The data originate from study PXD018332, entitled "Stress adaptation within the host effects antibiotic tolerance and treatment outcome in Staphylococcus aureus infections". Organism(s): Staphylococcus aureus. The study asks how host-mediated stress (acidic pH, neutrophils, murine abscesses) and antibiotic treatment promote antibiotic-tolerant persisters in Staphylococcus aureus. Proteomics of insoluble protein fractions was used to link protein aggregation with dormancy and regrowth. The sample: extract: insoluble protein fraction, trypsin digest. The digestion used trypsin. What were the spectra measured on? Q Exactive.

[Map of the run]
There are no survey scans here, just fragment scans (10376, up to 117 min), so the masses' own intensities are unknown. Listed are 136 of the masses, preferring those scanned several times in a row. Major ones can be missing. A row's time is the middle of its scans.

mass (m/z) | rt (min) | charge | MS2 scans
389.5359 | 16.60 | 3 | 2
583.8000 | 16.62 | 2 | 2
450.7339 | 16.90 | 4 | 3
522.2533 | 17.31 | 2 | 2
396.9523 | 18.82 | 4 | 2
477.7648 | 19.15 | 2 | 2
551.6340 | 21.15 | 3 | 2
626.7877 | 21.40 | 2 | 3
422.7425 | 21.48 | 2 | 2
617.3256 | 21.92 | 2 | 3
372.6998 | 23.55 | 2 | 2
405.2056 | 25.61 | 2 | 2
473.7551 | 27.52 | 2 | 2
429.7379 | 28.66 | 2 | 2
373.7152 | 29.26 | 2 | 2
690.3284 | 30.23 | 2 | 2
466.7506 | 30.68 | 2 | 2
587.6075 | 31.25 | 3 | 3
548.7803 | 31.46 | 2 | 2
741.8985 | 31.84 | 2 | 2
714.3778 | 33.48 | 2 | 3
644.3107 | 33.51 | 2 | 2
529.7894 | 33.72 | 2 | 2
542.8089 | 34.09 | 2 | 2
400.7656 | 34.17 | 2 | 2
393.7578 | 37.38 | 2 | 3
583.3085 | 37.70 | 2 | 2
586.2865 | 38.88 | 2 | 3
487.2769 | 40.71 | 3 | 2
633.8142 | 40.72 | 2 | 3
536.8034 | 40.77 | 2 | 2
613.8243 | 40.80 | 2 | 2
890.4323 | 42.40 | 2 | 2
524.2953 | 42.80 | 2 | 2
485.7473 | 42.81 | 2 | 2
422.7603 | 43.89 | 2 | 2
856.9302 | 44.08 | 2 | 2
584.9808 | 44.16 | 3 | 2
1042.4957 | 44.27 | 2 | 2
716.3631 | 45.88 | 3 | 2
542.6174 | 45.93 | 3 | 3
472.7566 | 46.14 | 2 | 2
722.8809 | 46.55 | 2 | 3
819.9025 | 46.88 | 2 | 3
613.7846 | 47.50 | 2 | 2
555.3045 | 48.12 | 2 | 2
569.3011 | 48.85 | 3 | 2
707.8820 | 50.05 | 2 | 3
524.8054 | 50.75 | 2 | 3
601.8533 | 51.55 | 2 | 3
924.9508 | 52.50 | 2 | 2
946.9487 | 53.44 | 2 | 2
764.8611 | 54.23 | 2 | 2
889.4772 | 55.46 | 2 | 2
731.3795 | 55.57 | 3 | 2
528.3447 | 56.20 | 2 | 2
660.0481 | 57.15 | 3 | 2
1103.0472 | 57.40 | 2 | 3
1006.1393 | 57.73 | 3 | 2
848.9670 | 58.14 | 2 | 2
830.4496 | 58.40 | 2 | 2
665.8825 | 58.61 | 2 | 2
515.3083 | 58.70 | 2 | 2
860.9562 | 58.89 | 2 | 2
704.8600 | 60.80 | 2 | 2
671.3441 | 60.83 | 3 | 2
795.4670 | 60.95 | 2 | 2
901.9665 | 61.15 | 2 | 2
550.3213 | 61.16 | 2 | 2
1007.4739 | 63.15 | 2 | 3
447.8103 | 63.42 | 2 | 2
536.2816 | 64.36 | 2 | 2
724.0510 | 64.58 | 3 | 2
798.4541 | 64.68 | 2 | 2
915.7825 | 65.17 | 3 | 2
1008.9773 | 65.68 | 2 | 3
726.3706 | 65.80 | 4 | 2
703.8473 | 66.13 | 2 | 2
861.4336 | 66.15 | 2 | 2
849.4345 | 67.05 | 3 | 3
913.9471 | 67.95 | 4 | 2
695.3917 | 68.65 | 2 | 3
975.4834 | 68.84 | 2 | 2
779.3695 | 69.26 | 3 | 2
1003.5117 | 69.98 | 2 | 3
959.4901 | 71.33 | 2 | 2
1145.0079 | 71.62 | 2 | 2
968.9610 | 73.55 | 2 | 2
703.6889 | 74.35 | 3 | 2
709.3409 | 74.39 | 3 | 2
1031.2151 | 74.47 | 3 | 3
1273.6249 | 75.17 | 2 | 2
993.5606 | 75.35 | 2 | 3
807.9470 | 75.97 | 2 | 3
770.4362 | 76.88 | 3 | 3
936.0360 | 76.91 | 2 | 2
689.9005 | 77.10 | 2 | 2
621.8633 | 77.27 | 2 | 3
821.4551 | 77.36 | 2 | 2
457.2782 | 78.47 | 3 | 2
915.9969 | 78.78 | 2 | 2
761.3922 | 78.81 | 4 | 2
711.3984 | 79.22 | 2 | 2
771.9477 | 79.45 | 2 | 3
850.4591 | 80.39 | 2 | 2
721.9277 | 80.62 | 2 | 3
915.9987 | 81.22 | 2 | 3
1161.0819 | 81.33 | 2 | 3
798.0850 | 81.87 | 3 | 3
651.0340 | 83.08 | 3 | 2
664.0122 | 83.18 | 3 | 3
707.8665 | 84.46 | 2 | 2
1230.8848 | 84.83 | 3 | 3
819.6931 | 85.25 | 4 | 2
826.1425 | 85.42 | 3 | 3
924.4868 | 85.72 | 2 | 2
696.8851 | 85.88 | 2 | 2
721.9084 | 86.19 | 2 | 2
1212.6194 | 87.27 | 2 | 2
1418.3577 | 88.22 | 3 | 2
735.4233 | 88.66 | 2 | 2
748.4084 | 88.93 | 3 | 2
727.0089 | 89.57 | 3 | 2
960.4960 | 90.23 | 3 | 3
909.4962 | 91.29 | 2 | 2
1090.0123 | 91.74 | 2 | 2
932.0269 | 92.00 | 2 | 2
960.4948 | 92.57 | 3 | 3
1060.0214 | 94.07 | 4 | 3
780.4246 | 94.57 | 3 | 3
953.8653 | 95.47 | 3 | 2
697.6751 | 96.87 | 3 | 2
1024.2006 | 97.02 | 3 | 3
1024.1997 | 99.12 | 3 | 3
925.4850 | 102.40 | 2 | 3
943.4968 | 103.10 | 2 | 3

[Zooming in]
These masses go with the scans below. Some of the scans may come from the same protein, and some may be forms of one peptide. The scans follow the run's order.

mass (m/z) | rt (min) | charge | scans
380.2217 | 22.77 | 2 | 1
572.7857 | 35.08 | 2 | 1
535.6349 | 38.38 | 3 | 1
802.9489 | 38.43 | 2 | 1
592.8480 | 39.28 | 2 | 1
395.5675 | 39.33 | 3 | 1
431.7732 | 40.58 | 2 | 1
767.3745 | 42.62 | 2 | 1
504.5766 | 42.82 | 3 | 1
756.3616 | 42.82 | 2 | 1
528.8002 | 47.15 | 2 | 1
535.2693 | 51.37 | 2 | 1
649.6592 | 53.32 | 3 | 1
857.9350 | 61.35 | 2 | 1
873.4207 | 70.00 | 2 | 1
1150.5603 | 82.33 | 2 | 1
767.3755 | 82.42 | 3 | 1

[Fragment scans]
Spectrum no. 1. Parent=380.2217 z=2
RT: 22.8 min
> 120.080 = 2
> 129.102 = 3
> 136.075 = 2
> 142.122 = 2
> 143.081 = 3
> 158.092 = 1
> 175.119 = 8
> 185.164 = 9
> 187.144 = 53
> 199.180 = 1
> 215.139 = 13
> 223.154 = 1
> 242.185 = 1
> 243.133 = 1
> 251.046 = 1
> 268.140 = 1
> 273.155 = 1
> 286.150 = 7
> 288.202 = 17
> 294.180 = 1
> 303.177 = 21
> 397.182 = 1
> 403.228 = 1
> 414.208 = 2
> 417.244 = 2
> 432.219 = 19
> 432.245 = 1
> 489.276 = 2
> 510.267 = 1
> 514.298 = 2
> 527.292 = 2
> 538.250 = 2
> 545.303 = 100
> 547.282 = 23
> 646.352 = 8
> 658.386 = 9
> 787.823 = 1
Peak identities: -
Assignment: unidentified

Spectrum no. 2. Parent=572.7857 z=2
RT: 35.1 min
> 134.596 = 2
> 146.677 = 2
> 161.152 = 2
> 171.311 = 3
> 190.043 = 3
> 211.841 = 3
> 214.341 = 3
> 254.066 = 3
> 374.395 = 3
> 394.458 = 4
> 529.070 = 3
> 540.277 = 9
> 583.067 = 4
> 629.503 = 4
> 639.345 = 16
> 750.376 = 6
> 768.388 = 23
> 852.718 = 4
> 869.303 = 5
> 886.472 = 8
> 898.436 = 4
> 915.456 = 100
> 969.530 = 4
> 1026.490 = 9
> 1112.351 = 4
Peak identities: 915.456 y7+ | 768.388 y6+ | 639.345 y5+ | 1026.490 y8-NH3+ | 540.277 y4+ | 750.376 y6-H2O+ | 898.436 y7-NH3+
Assignment: TQFEVTYTR (0.99)

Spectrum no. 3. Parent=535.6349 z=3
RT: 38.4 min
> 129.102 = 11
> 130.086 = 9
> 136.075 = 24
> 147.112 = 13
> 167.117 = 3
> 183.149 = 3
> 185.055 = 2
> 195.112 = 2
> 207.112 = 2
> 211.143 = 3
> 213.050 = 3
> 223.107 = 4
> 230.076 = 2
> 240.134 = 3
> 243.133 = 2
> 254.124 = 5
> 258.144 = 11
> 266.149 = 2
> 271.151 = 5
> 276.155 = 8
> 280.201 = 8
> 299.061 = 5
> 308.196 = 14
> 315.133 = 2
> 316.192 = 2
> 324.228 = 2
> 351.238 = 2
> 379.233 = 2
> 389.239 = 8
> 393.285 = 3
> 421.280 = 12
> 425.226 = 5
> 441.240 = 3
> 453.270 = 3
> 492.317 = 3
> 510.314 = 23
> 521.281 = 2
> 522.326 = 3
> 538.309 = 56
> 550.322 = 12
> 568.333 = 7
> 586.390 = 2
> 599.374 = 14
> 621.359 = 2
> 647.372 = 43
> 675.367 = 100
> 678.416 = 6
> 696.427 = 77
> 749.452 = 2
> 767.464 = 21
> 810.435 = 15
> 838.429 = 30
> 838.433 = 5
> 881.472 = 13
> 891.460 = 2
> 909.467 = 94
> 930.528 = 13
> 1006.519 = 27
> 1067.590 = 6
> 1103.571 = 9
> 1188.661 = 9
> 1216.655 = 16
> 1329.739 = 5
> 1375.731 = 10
Peak identities: 675.367 b6+ | 909.467 b8+ | 696.427 y6+ | 538.309 b5+ | 647.372 a6+ | 1006.519 b9+ | 136.075 immonium Y | 510.314 a5+ | 767.464 y7+ | 1216.655 b11+ | 810.435 a7+ | 599.374 y5+ | 308.196 int PPI | 147.112 y1+ | 930.528 y8+ | 881.472 a8+ | 550.322 int PPILE | 421.280 int PPIL | 129.102 y1-H2O+ | 258.144 y2-H2O+ | 1188.661 a11+ | 1103.571 b10+ | 130.086 y1-NH3+ | 389.239 y3+ | 276.155 y2+ | 1067.590 y9+ | 678.416 y6-H2O+ | 254.124 b2-NH3+ | 838.433 b7+ | 1329.739 b12+ | 425.226 b4+ | 271.151 b2+ | 211.143 int PI | 183.149 int PI-CO | 167.117 int PP-CO | 453.270 int PILE | 749.452 y7-H2O+ | 379.233 int APPI | 243.133 int LE | 521.281 b5-NH3+ | 324.228 int PIL | 266.149 int APP | 195.112 int PP | 891.460 b8-H2O+
Assignment: NRPGIHYAPPILEK (0.99)

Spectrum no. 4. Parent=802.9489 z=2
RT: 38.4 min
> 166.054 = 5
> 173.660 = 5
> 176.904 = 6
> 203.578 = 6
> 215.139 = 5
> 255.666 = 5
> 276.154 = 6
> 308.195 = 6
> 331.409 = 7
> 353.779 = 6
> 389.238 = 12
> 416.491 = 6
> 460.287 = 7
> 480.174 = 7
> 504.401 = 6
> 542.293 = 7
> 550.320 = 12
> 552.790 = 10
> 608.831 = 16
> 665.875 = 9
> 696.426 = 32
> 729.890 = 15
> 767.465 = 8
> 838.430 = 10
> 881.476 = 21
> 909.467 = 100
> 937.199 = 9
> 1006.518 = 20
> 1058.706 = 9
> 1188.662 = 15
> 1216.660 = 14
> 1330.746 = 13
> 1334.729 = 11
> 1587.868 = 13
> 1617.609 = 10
Same neutral mass as scan 3, in a different charge state and at about the same time. Recurring here: scan 3's b7+, b8+, b9+, b11+, y2+, y3+, y6+ and y7+.
Peak identities: 909.467 b8+ | 696.426 y6+ | 881.476 a8+ | 1006.518 b9+ | 608.831 b11++ | 729.890 b13++ | 1188.662 a11+ | 1216.660 b11+ | 550.320 int PPILE | 389.238 y3+ | 1334.729 y12+ | 838.430 b7+ | 767.465 y7+ | 308.195 int PPI | 276.154 y2+
Assignment: NRPGIHYAPPILEK (0.99)

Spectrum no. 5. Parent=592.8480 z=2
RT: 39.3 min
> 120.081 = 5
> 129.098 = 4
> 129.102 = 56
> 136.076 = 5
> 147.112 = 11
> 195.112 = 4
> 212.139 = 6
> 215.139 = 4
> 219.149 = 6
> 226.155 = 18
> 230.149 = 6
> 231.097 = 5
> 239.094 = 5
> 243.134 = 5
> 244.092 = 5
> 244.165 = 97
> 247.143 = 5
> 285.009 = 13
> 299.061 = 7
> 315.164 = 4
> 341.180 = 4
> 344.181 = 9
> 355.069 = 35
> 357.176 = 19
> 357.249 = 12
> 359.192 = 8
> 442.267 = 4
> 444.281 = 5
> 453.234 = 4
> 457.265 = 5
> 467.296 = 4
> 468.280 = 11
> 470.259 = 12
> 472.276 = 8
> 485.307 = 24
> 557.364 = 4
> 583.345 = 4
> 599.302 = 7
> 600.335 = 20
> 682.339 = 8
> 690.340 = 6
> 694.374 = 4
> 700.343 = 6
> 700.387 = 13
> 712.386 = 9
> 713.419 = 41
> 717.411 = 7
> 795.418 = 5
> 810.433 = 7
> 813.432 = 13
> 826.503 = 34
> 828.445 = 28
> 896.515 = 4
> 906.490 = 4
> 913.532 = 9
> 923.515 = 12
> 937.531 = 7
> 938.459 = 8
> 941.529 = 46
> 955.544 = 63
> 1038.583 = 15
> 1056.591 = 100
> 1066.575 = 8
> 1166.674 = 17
Peak identities: 1056.591 y9+ | 244.165 y2+ | 955.544 y8+ | 129.102 y1-H2O+ | 941.529 b8+ | 713.419 y6+ | 826.503 y7+ | 828.445 b7+ | 485.307 y4+ | 600.335 y5+ | 357.176 int LDQ | 226.155 y2-H2O+ | 1038.583 b9+ | 700.387 b6+ | 923.515 b8-H2O+ | 357.249 y3+ | 470.259 int ILDQ | 468.280 y4-NH3+ | 147.112 y1+ | 913.532 a8+ | 344.181 int TEI | 472.276 b4+ | 359.192 b3+ | 810.433 b7-H2O+ | 937.531 y8-H2O+ | 230.149 b2+ | 212.139 b2-H2O+ | 231.097 int TE | 444.281 a4+ | 457.265 int TEIL | 244.092 int DQ | 243.134 int EI | 341.180 b3-H2O+ | 467.296 y4-H2O+ | 215.139 int EI-CO
Assignment: KTEILDQLPK (0.99)

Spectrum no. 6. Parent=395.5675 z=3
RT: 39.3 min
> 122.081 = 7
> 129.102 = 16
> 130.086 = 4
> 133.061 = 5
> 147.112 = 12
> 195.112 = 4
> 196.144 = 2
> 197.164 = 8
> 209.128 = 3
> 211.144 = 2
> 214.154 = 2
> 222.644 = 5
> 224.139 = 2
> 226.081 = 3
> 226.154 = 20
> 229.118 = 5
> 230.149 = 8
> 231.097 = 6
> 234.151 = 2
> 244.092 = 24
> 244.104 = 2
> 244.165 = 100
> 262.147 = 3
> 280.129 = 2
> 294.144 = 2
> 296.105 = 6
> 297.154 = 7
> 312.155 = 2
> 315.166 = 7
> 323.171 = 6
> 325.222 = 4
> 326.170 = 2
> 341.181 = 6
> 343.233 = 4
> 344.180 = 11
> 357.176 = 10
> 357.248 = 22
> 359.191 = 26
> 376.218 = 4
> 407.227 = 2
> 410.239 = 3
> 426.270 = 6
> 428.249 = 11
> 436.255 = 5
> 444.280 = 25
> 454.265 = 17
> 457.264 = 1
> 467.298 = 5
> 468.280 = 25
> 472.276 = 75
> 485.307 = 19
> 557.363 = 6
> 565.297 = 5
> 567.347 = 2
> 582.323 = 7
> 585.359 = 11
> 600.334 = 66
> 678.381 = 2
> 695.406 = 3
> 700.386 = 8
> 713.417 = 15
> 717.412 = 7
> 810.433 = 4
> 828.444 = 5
Same neutral mass as scan 5, at another charge and at about the same time. Shared peaks include scan 5's b6+, b7+, y1+, y2+, y3+, y4+, y5+ and y6+.
Peak identities: 244.165 y2+ | 472.276 b4+ | 600.334 y5+ | 359.191 b3+ | 468.280 y4-NH3+ | 444.280 a4+ | 244.092 int DQ | 357.248 y3+ | 226.154 y2-H2O+ | 485.307 y4+ | 454.265 b4-H2O+ | 129.102 y1-H2O+ | 713.417 y6+ | 147.112 y1+ | 344.180 int TEI | 585.359 b5+ | 357.176 int LDQ | 700.386 b6+ | 230.149 b2+ | 582.323 y5-H2O+ | 231.097 int TE | 557.363 a5+ | 341.181 b3-H2O+ | 467.298 y4-H2O+ | 828.444 b7+ | 229.118 int LD | 810.433 b7-H2O+ | 130.086 y1-NH3+ | 695.406 y6-H2O+ | 211.144 int LP | 326.170 int TEI-H2O | 567.347 b5-H2O+ | 457.264 int TEIL
Assignment: KTEILDQLPK (0.99)

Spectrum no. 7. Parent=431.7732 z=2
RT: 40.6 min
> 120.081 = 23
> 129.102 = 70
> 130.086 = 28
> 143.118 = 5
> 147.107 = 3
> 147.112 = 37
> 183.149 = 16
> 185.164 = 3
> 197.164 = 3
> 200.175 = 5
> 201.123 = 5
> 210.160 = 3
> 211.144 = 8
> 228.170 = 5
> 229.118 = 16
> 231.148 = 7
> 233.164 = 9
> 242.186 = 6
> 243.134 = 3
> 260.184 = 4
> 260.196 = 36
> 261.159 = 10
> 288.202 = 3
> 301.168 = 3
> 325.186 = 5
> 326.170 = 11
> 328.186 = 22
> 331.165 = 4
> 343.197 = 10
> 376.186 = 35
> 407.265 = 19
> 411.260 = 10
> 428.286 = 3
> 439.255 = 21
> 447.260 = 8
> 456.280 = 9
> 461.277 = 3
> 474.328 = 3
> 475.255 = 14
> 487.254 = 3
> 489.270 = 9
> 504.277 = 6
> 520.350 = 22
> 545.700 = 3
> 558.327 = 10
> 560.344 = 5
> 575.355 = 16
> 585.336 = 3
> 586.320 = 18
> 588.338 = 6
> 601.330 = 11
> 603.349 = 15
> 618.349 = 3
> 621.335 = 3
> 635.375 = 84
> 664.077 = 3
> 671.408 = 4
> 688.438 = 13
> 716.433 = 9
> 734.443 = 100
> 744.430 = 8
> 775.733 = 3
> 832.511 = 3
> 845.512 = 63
Peak identities: 734.443 y6+ | 635.375 y5+ | 129.102 y1-H2O+ | 147.112 y1+ | 260.196 y2+ | 376.186 int DLF | 130.086 y1-NH3+ | 120.081 immonium F | 520.350 y4+ | 328.186 int VDL | 439.255 b4-NH3+ | 407.265 y3+ | 586.320 b5-NH3+ | 575.355 a5+ | 229.118 int DL | 603.349 b5+ | 475.255 int VDLF | 688.438 a6+ | 326.170 b3-NH3+ | 343.197 b3+ | 261.159 int LF | 233.164 int LF-CO | 489.270 int DLFL | 716.433 b6+ | 456.280 b4+ | 211.144 b2-NH3+ | 242.186 y2-H2O+ | 201.123 int DL-CO | 325.186 b3-H2O+ | 200.175 a2+ | 228.170 b2+ | 618.349 y5-NH3+ | 210.160 b2-H2O+ | 585.336 b5-H2O+ | 428.286 a4+
Assignment: KVDLFLK (0.99)

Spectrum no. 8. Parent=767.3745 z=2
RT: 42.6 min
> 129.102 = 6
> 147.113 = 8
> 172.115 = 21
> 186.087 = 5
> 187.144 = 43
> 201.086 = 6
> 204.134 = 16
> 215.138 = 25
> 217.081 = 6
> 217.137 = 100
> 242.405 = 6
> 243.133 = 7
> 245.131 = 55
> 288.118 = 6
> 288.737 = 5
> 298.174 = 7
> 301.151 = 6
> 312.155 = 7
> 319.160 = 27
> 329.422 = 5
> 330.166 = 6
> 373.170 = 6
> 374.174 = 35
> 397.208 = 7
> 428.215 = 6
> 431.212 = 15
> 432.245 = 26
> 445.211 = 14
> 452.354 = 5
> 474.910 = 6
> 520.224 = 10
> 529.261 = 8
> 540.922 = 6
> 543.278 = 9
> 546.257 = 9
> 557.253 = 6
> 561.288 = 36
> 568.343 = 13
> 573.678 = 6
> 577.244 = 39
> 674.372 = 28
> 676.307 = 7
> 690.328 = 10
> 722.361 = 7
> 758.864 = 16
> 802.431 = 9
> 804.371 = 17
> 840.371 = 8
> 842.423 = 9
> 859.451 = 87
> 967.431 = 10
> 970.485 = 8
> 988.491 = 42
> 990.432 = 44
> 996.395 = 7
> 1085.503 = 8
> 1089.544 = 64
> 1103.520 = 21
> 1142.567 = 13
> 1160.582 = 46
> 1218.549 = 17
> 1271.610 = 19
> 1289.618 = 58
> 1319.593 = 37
Peak identities: 217.137 a2+ | 859.451 y8+ | 1089.544 y10+ | 1289.618 y12+ | 245.131 b2+ | 1160.582 y11+ | 988.491 y9+ | 561.288 y5+ | 374.174 b3+ | 674.372 y6+ | 319.160 y3+ | 432.245 y4+ | 215.138 int IE-CO | 1271.610 y12-H2O+ | 758.864 precursor-NH3++ | 204.134 y2+ | 445.211 b4+ | 1142.567 y11-H2O+ | 543.278 y5-H2O+ | 842.423 y8-NH3+ | 546.257 b5+ | 802.431 y7+ | 147.113 y1+ | 970.485 y9-H2O+ | 243.133 int IE | 201.086 int EA | 428.215 int EGQI | 301.151 y3-H2O+ | 288.118 int TEG | 129.102 y1-H2O+ | 186.087 int GQ
Assignment: MIEATEGQIEIDGK (0.99)

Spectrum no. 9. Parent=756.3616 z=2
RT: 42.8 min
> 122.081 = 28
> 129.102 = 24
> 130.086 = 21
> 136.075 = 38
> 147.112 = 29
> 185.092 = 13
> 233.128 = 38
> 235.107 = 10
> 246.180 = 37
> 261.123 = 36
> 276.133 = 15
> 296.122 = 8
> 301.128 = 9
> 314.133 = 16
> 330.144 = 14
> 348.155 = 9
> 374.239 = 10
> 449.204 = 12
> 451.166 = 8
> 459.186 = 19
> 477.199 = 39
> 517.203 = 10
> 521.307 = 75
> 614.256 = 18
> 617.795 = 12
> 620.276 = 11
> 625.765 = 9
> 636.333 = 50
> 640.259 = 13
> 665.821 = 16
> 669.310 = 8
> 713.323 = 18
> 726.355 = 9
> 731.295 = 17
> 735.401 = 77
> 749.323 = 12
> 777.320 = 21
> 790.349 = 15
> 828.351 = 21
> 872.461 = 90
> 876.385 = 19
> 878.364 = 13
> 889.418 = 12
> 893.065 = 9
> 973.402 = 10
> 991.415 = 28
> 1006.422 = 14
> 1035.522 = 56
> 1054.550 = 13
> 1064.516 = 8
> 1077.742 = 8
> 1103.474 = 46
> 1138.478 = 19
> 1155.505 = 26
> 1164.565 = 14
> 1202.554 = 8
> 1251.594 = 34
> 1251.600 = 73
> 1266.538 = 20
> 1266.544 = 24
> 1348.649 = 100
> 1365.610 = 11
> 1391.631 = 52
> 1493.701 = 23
Peak identities: 1348.649 y11+ | 872.461 y7+ | 735.401 y6+ | 521.307 y4+ | 1251.600 y10+ | 1035.522 y8+ | 636.333 y5+ | 477.199 b4+ | 136.075 immonium Y | 233.128 a2+ | 246.180 y2+ | 261.123 b2+ | 147.112 y1+ | 991.415 b8+ | 129.102 y1-H2O+ | 1266.544 b10+ | 777.320 b6+ | 130.086 y1-NH3+ | 1138.478 b9+ | 459.186 b4-H2O+ | 876.385 b7+ | 614.256 int PSEYH | 713.323 int PSEYHV | 665.821 y11-H2O++ | 314.133 int PSE | 276.133 int FQ | 330.144 b3-H2O+ | 1164.565 y9+ | 640.259 b5+ | 185.092 int PS | 449.204 a4+ | 749.323 a6+ | 1365.610 b11+ | 374.239 y3+ | 517.203 int SEYH | 973.402 b8-H2O+ | 301.128 int YH | 348.155 b3+ | 296.122 int PSE-H2O
Assignment: YPSEYHVDFQVK (0.99)

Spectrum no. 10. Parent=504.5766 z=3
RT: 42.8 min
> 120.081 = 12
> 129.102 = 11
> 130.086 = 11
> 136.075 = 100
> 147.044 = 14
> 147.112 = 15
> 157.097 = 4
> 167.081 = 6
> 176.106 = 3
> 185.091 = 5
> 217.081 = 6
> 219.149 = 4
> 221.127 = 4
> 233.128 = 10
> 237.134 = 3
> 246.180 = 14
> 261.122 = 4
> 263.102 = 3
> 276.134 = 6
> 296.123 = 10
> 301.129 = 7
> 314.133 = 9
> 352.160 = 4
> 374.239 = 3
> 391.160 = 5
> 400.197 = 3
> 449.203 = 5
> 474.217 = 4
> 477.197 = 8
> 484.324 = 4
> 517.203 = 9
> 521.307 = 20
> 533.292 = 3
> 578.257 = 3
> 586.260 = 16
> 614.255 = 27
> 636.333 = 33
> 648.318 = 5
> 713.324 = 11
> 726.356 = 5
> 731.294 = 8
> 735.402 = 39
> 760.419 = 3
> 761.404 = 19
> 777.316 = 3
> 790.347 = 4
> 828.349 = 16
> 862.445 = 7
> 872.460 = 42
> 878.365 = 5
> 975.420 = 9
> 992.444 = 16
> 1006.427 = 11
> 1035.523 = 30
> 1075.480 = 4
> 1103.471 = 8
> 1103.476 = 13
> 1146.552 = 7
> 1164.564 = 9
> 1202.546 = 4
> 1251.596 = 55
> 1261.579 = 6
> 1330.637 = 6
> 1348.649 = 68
The same neutral mass as scan 9, in a different charge state and at about the same time. The peaks in common include that scan's y4+, y5+, y6+, y7+, y8+, y9+, y10+ and y11+.
Peak identities: 136.075 immonium Y | 1348.649 y11+ | 1251.596 y10+ | 872.460 y7+ | 735.402 y6+ | 636.333 y5+ | 1035.523 y8+ | 614.255 int PSEYH | 521.307 y4+ | 147.112 y1+ | 246.180 y2+ | 120.081 immonium F | 129.102 y1-H2O+ | 130.086 y1-NH3+ | 713.324 int PSEYHV | 296.123 int PSE-H2O | 233.128 a2+ | 314.133 int PSE | 1164.564 y9+ | 517.203 int SEYH | 477.197 b4+ | 1146.552 y9-H2O+ | 301.129 int YH | 1330.637 y11-H2O+ | 276.134 int FQ | 217.081 int SE | 167.081 int PS-H2O | 391.160 int DFQ | 185.091 int PS | 449.203 a4+ | 157.097 int PS-CO | 261.122 b2+ | 352.160 int HVD | 400.197 int YHV | 777.316 b6+ | 374.239 y3+ | 237.134 int HV | 263.102 int DF
Assignment: YPSEYHVDFQVK (0.99)
Likely co-fragmented peptide: FTLDEGLSK, charge 2, m/z 505.26; its peaks: 533.292 y5+ | 648.318 y6+ | 761.404 y7+ | 862.445 y8+

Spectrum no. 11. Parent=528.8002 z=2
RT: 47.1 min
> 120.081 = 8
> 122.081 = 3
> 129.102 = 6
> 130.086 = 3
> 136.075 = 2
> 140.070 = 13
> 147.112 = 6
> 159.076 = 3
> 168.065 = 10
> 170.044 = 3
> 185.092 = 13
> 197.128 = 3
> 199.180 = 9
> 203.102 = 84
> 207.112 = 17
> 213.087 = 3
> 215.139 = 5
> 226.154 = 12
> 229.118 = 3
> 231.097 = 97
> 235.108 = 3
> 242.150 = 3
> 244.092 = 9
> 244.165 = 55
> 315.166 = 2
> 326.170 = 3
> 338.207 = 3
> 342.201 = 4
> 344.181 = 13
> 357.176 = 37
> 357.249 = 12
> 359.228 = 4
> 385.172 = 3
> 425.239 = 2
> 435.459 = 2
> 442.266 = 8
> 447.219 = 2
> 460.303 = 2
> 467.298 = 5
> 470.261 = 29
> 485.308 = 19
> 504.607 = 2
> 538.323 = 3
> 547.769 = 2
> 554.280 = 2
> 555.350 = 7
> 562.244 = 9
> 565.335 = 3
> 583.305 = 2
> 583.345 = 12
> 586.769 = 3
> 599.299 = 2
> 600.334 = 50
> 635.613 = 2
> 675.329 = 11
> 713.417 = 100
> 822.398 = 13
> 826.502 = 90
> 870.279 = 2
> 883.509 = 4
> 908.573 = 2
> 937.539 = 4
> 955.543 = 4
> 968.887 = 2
Compared with scan 6, the neutral mass is about 128.09 Da lighter. The peaks in common include that scan's y1+, y2+, y3+, y4+, y5+ and y6+. Shifted by that mass: scan 6's b3+ to 231.097 (b2+ here), b4+ to 344.181 (b3+ here).
Peak identities: 713.417 y6+ | 231.097 b2+ | 826.502 y7+ | 203.102 a2+ | 244.165 y2+ | 600.334 y5+ | 357.176 int LDQ | 470.261 int ILDQ | 485.308 y4+ | 344.181 b3+ | 357.249 y3+ | 226.154 y2-H2O+ | 244.092 int DQ | 129.102 y1-H2O+ | 147.112 y1+ | 467.298 y4-H2O+ | 955.543 y8+ | 342.201 int ILD | 937.539 y8-H2O+ | 213.087 b2-H2O+ | 229.118 int LD | 130.086 y1-NH3+ | 242.150 int QL | 326.170 b3-H2O+ | 583.305 y5-NH3+ | 554.280 b5-H2O+
Assignment: TEILDQLPK (0.99)

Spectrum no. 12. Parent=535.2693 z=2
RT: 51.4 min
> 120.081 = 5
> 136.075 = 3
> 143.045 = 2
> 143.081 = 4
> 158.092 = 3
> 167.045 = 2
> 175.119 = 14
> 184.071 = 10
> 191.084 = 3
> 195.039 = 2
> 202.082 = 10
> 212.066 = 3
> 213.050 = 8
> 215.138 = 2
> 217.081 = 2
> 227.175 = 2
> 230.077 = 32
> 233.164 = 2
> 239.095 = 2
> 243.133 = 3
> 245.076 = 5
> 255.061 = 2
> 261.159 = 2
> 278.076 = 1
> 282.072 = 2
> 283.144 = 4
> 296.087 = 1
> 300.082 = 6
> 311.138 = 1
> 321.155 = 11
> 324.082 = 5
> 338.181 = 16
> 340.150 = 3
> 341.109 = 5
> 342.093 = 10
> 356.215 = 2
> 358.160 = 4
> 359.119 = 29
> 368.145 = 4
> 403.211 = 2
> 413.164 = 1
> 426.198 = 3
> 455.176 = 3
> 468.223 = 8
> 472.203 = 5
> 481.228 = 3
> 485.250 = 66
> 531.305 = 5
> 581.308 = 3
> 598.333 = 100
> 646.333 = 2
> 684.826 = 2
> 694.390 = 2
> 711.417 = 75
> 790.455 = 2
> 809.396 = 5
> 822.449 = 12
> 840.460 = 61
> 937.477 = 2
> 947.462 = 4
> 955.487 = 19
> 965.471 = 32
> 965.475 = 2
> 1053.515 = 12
Peak identities: 598.333 y4+ | 711.417 y5+ | 485.250 y3+ | 840.460 y6+ | 230.077 b2+ | 359.119 b3+ | 955.487 y7+ | 338.181 y2+ | 175.119 y1+ | 822.449 y6-H2O+ | 321.155 y2-NH3+ | 342.093 b3-NH3+ | 202.082 a2+ | 213.050 b2-NH3+ | 468.223 y3-NH3+ | 120.081 immonium F | 472.203 b4+ | 341.109 b3-H2O+ | 245.076 int DE | 283.144 int FY-CO | 358.160 int DEL | 340.150 int DEL-H2O | 158.092 y1-NH3+ | 136.075 immonium Y | 455.176 b4-NH3+ | 243.133 int EL | 212.066 b2-H2O+ | 581.308 y4-NH3+ | 217.081 int DE-CO | 937.477 y7-H2O+ | 356.215 y5++ | 694.390 y5-NH3+ | 233.164 int LF-CO | 215.138 int EL-CO | 261.159 int LF | 227.175 int LL | 311.138 int FY
Assignment: NDELLFYR (0.99)

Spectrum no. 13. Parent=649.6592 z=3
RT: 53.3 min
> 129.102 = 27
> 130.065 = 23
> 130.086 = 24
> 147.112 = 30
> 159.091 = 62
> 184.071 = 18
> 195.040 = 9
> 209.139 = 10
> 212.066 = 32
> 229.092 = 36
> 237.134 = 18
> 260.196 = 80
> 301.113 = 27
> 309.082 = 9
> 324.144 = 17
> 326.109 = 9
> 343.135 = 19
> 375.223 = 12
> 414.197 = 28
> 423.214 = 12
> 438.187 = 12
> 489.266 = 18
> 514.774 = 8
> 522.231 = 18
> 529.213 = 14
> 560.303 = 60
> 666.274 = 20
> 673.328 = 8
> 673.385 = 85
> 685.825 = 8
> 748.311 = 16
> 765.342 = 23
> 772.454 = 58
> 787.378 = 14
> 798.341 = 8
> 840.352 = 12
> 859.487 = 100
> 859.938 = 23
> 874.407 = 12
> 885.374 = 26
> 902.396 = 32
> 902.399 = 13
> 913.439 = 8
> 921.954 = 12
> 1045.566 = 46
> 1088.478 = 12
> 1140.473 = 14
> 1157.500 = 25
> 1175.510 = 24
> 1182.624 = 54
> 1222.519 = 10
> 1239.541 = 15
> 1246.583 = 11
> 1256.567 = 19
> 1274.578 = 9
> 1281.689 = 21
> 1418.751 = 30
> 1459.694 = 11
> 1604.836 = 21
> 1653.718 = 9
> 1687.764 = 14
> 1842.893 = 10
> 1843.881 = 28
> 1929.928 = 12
Peak identities: 859.487 y8+ | 673.385 y6+ | 260.196 y2+ | 159.091 immonium W | 560.303 y5+ | 772.454 y7+ | 1182.624 y10+ | 1045.566 y9+ | 229.092 b2+ | 212.066 b2-NH3+ | 1418.751 y12+ | 147.112 y1+ | 414.197 int IAND | 129.102 y1-H2O+ | 301.113 int AND | 885.374 b7-NH3+ | 1157.500 b9-H2O+ | 130.086 y1-NH3+ | 1175.510 b9+ | 765.342 b6+ | 859.938 y14++ | 1604.836 y13+ | 1281.689 y11+ | 666.274 b5+ | 343.135 b3+ | 1256.567 b10-H2O+ | 237.134 int HV | 489.266 y4+ | 324.144 int WH | 748.311 b6-NH3+ | 1687.764 b14+ | 529.213 b4+ | 902.399 b7+ | 1088.478 b8+ | 375.223 y3+ | 423.214 int WHV | 874.407 a7+ | 438.187 int NWH | 1246.583 a10+ | 209.139 int HV-CO | 326.109 b3-NH3+ | 1274.578 b10+ | 514.774 y9-NH3++ | 685.825 b11-NH3++
Assignment: NNNWHVHWSVIANDLK (0.99)

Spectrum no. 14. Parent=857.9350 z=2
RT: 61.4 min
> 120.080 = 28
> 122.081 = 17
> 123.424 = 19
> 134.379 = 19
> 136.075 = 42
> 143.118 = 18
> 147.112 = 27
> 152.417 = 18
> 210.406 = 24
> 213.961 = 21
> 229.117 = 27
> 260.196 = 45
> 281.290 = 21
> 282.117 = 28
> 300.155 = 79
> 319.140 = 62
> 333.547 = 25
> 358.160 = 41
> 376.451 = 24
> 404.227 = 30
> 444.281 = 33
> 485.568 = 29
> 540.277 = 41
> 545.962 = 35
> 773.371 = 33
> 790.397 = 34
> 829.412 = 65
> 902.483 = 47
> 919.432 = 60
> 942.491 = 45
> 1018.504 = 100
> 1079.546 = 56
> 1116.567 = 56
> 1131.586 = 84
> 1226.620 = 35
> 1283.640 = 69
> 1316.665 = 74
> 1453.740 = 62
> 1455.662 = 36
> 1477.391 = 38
Peak identities: 1283.640 y10+ | 829.412 y6+ | 319.140 b3+ | 1453.740 y12+ | 1079.546 y8+ | 260.196 y2+ | 942.491 y7+ | 136.075 immonium Y | 540.277 y8++ | 1455.662 b12+ | 1226.620 y9+ | 773.371 b7+ | 120.080 immonium F | 147.112 y1+
Assignment: FNGLGFHINYEYIK (0.50); else FNGIGFHINYEYIK (0.50)
The I/L forms fit the peaks equally well.

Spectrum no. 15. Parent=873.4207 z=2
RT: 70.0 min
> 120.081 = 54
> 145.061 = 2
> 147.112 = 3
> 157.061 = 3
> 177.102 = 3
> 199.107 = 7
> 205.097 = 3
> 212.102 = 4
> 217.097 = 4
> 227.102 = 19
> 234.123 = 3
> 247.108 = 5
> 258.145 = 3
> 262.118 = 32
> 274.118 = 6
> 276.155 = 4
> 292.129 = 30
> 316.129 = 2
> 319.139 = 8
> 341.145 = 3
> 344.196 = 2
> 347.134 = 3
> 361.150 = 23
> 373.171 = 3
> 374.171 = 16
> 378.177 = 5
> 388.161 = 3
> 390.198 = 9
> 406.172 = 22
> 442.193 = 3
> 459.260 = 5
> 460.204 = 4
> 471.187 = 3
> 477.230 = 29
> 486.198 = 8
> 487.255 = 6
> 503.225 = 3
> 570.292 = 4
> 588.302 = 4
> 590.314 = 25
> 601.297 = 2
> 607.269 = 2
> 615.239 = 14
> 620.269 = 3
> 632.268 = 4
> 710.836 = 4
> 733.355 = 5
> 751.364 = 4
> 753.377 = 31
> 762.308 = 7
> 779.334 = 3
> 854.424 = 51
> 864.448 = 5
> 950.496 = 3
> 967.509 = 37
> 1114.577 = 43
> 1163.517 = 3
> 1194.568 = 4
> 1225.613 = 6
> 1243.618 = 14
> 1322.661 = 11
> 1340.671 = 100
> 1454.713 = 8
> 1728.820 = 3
Peak identities: 1340.671 y11+ | 120.081 immonium F | 854.424 y7+ | 1114.577 y9+ | 967.509 y8+ | 262.118 int FN | 753.377 y6+ | 292.129 b3+ | 477.230 y4+ | 590.314 y5+ | 406.172 b4+ | 227.102 int PE | 374.171 int PEF | 615.239 b6-NH3+ | 1243.618 y10+ | 1322.661 y11-H2O+ | 390.198 y3+ | 1454.713 y12+ | 486.198 b5-NH3+ | 319.139 int GFN | 199.107 int PE-CO | 762.308 b7-NH3+ | 487.255 int PEFL | 1225.613 y10-H2O+ | 274.118 b3-H2O+ | 378.177 a4+ | 751.364 int PEFLTY | 632.268 b6+ | 212.102 int NP | 588.302 int PEFLT | 276.155 y2+ | 460.204 y4-NH3+ | 234.123 int FN-CO | 258.145 y2-H2O+ | 373.171 y3-NH3+ | 341.145 int NPE | 205.097 int GF | 147.112 y1+ | 388.161 b4-H2O+ | 779.334 b7+ | 503.225 b5+ | 177.102 int GF-CO | 145.061 b2+
Assignment: SGFNPEFLTYLSNEK (0.80); else SGFNPEFLTYISNEK (0.15)
The I/L forms fit the peaks equally well.

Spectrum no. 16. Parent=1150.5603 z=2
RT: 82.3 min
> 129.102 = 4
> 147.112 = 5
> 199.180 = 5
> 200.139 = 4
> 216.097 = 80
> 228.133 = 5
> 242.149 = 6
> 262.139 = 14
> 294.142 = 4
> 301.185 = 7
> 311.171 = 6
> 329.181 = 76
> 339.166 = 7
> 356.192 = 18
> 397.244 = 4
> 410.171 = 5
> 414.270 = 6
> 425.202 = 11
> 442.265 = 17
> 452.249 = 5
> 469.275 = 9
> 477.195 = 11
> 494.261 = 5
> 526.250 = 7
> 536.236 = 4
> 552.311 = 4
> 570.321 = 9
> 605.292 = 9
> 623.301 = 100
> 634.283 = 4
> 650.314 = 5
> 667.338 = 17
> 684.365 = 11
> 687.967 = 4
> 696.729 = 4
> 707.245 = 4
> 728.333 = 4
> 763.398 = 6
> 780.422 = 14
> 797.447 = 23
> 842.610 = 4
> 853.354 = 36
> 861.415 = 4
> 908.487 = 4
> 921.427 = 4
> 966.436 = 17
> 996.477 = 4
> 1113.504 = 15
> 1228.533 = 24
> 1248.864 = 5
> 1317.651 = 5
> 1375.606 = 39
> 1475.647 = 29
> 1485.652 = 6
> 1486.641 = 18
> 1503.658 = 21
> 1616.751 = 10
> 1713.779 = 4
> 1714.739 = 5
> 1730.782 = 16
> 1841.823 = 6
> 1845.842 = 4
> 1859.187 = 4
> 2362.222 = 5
Peak identities: 623.301 y5+ | 216.097 b2+ | 329.181 b3+ | 1375.606 y11+ | 853.354 y7+ | 1228.533 y10+ | 797.447 b7+ | 1503.658 y12+ | 1486.641 y12-NH3+ | 356.192 int LQN | 667.338 b6-NH3+ | 442.265 b4+ | 966.436 y8+ | 1730.782 y14+ | 1113.504 y9+ | 262.139 y2+ | 780.422 b7-NH3+ | 684.365 b6+ | 477.195 int DPTY | 425.202 y3+ | 1616.751 y13+ | 605.292 y5-H2O+ | 469.275 int NILQ | 570.321 b5+ | 301.185 a3+ | 526.250 y4+ | 414.270 a4+ | 1485.652 y12-H2O+ | 311.171 b3-H2O+ | 1841.823 y15-NH3+ | 242.149 int LQ | 228.133 int NI | 410.171 int FDF | 147.112 y1+ | 1317.651 b11-NH3+ | 129.102 y1-H2O+ | 908.487 b8-NH3+ | 552.311 b5-H2O+ | 200.139 int NI-CO
Assignment: TNILQNLQFDFIDDPTYDK (0.99)

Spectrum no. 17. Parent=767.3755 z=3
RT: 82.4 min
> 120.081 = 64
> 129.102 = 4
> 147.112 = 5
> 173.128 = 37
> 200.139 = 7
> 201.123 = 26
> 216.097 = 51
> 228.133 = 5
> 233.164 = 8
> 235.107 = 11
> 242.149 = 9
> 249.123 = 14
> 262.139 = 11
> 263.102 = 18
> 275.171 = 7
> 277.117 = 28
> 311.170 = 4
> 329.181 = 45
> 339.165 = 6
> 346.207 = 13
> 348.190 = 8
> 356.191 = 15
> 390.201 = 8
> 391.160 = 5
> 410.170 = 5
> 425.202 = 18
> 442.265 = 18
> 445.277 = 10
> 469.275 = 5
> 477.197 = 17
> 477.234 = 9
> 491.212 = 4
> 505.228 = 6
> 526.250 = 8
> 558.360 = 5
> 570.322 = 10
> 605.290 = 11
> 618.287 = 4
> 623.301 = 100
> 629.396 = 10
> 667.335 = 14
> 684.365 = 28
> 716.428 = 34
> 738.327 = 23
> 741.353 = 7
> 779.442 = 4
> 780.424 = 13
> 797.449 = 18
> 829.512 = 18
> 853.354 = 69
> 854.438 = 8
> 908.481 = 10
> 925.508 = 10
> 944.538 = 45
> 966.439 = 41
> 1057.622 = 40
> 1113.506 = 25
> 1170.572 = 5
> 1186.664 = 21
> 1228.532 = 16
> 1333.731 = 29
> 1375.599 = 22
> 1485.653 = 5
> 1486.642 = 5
The same neutral mass as scan 16, at another charge and at about the same time. The peaks in common include scan 16's y3+, y4+, y5+, y7+, y8+, y9+, y10+ and y11+.
Peak identities: 623.301 y5+ | 853.354 y7+ | 120.081 immonium F | 216.097 b2+ | 329.181 b3+ | 966.439 y8+ | 684.365 b6+ | 1113.506 y9+ | 738.327 y6+ | 1375.599 y11+ | 442.265 b4+ | 425.202 y3+ | 263.102 int FD | 797.449 b7+ | 477.197 int DPTY | 1228.532 y10+ | 356.191 int LQN | 667.335 b6-NH3+ | 780.424 b7-NH3+ | 262.139 y2+ | 235.107 int FD-CO | 605.290 y5-H2O+ | 925.508 b8+ | 570.322 b5+ | 908.481 b8-NH3+ | 242.149 int LQ | 526.250 y4+ | 200.139 int NI-CO | 228.133 int NI | 410.170 int FDF | 1486.642 y12-NH3+ | 1485.653 y12-H2O+ | 391.160 int QFD | 147.112 y1+ | 469.275 int NILQ | 1170.572 b10-NH3+ | 129.102 y1-H2O+ | 779.442 b7-H2O+ | 491.212 int DFID | 311.170 b3-H2O+
Assignment: TNILQNLQFDFIDDPTYDK (0.99)
Likely co-fragmented peptide: TVFELDLSALVAGAK, charge 2, m/z 767.43; its peaks: 201.123 b2+ | 275.171 y3+ | 346.207 y4+ | 348.190 b3+ | 445.277 y5+ | 477.234 b4+ | 558.360 y6+ | 629.396 y7+ | 716.428 y8+ | 829.512 y9+ | 944.538 y10+ | 1057.622 y11+ | 1186.664 y12+ | 1333.731 y13+

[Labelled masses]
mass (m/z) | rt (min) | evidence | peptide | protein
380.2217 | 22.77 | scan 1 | unlabelled | -
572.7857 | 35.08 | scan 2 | TQFEVTYTR | SA1813 (or a close relative)
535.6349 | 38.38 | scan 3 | NRPGIHYAPPILEK | SA1813
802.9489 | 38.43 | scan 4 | NRPGIHYAPPILEK | SA1813
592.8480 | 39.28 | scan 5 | KTEILDQLPK | SA1813 (or a close relative)
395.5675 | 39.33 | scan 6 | KTEILDQLPK | SA1813 (or a close relative)
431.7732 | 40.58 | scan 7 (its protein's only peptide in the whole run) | KVDLFLK | Uncharacterized protein (A0AA40MJ55) (rests on one peptide)
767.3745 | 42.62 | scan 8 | MIEATEGQIEIDGK | opuCA
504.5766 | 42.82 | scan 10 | YPSEYHVDFQVK | SA1813 (or a close relative)
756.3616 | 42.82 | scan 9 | YPSEYHVDFQVK | SA1813 (or a close relative)
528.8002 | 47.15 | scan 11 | TEILDQLPK | SA1813 (or a close relative)
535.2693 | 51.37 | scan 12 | NDELLFYR | SA1813 (or a close relative)
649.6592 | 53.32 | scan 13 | NNNWHVHWSVIANDLK | SA1813 (or a close relative)
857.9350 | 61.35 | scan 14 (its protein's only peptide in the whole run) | FNGLGFHINYEYIK (I or L uncertain) | GNAT family N-acetyltransferase (A0A6A8FE35) (rests on one peptide)
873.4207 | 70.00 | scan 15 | SGFNPEFLTYLSNEK (I or L uncertain) | SA1813 (or a close relative)
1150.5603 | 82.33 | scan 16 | TNILQNLQFDFIDDPTYDK | SA1813 (or a close relative)
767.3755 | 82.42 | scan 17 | TNILQNLQFDFIDDPTYDK | SA1813 (or a close relative)

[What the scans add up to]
- Scans 2, 3, 4, 5, 6, 9, 10, 11, 12, 13, 15, 16 and 17: 9 peptides of Uncharacterized leukocidin-like protein 2 (SA1813, Q99SN7). These scans cover residues 85-103, 134-145, 149-158, 211-226, 235-242, 268-282, 287-295 and 302-315 of its 351 residues. 8 of the peptides could also come from a close relative.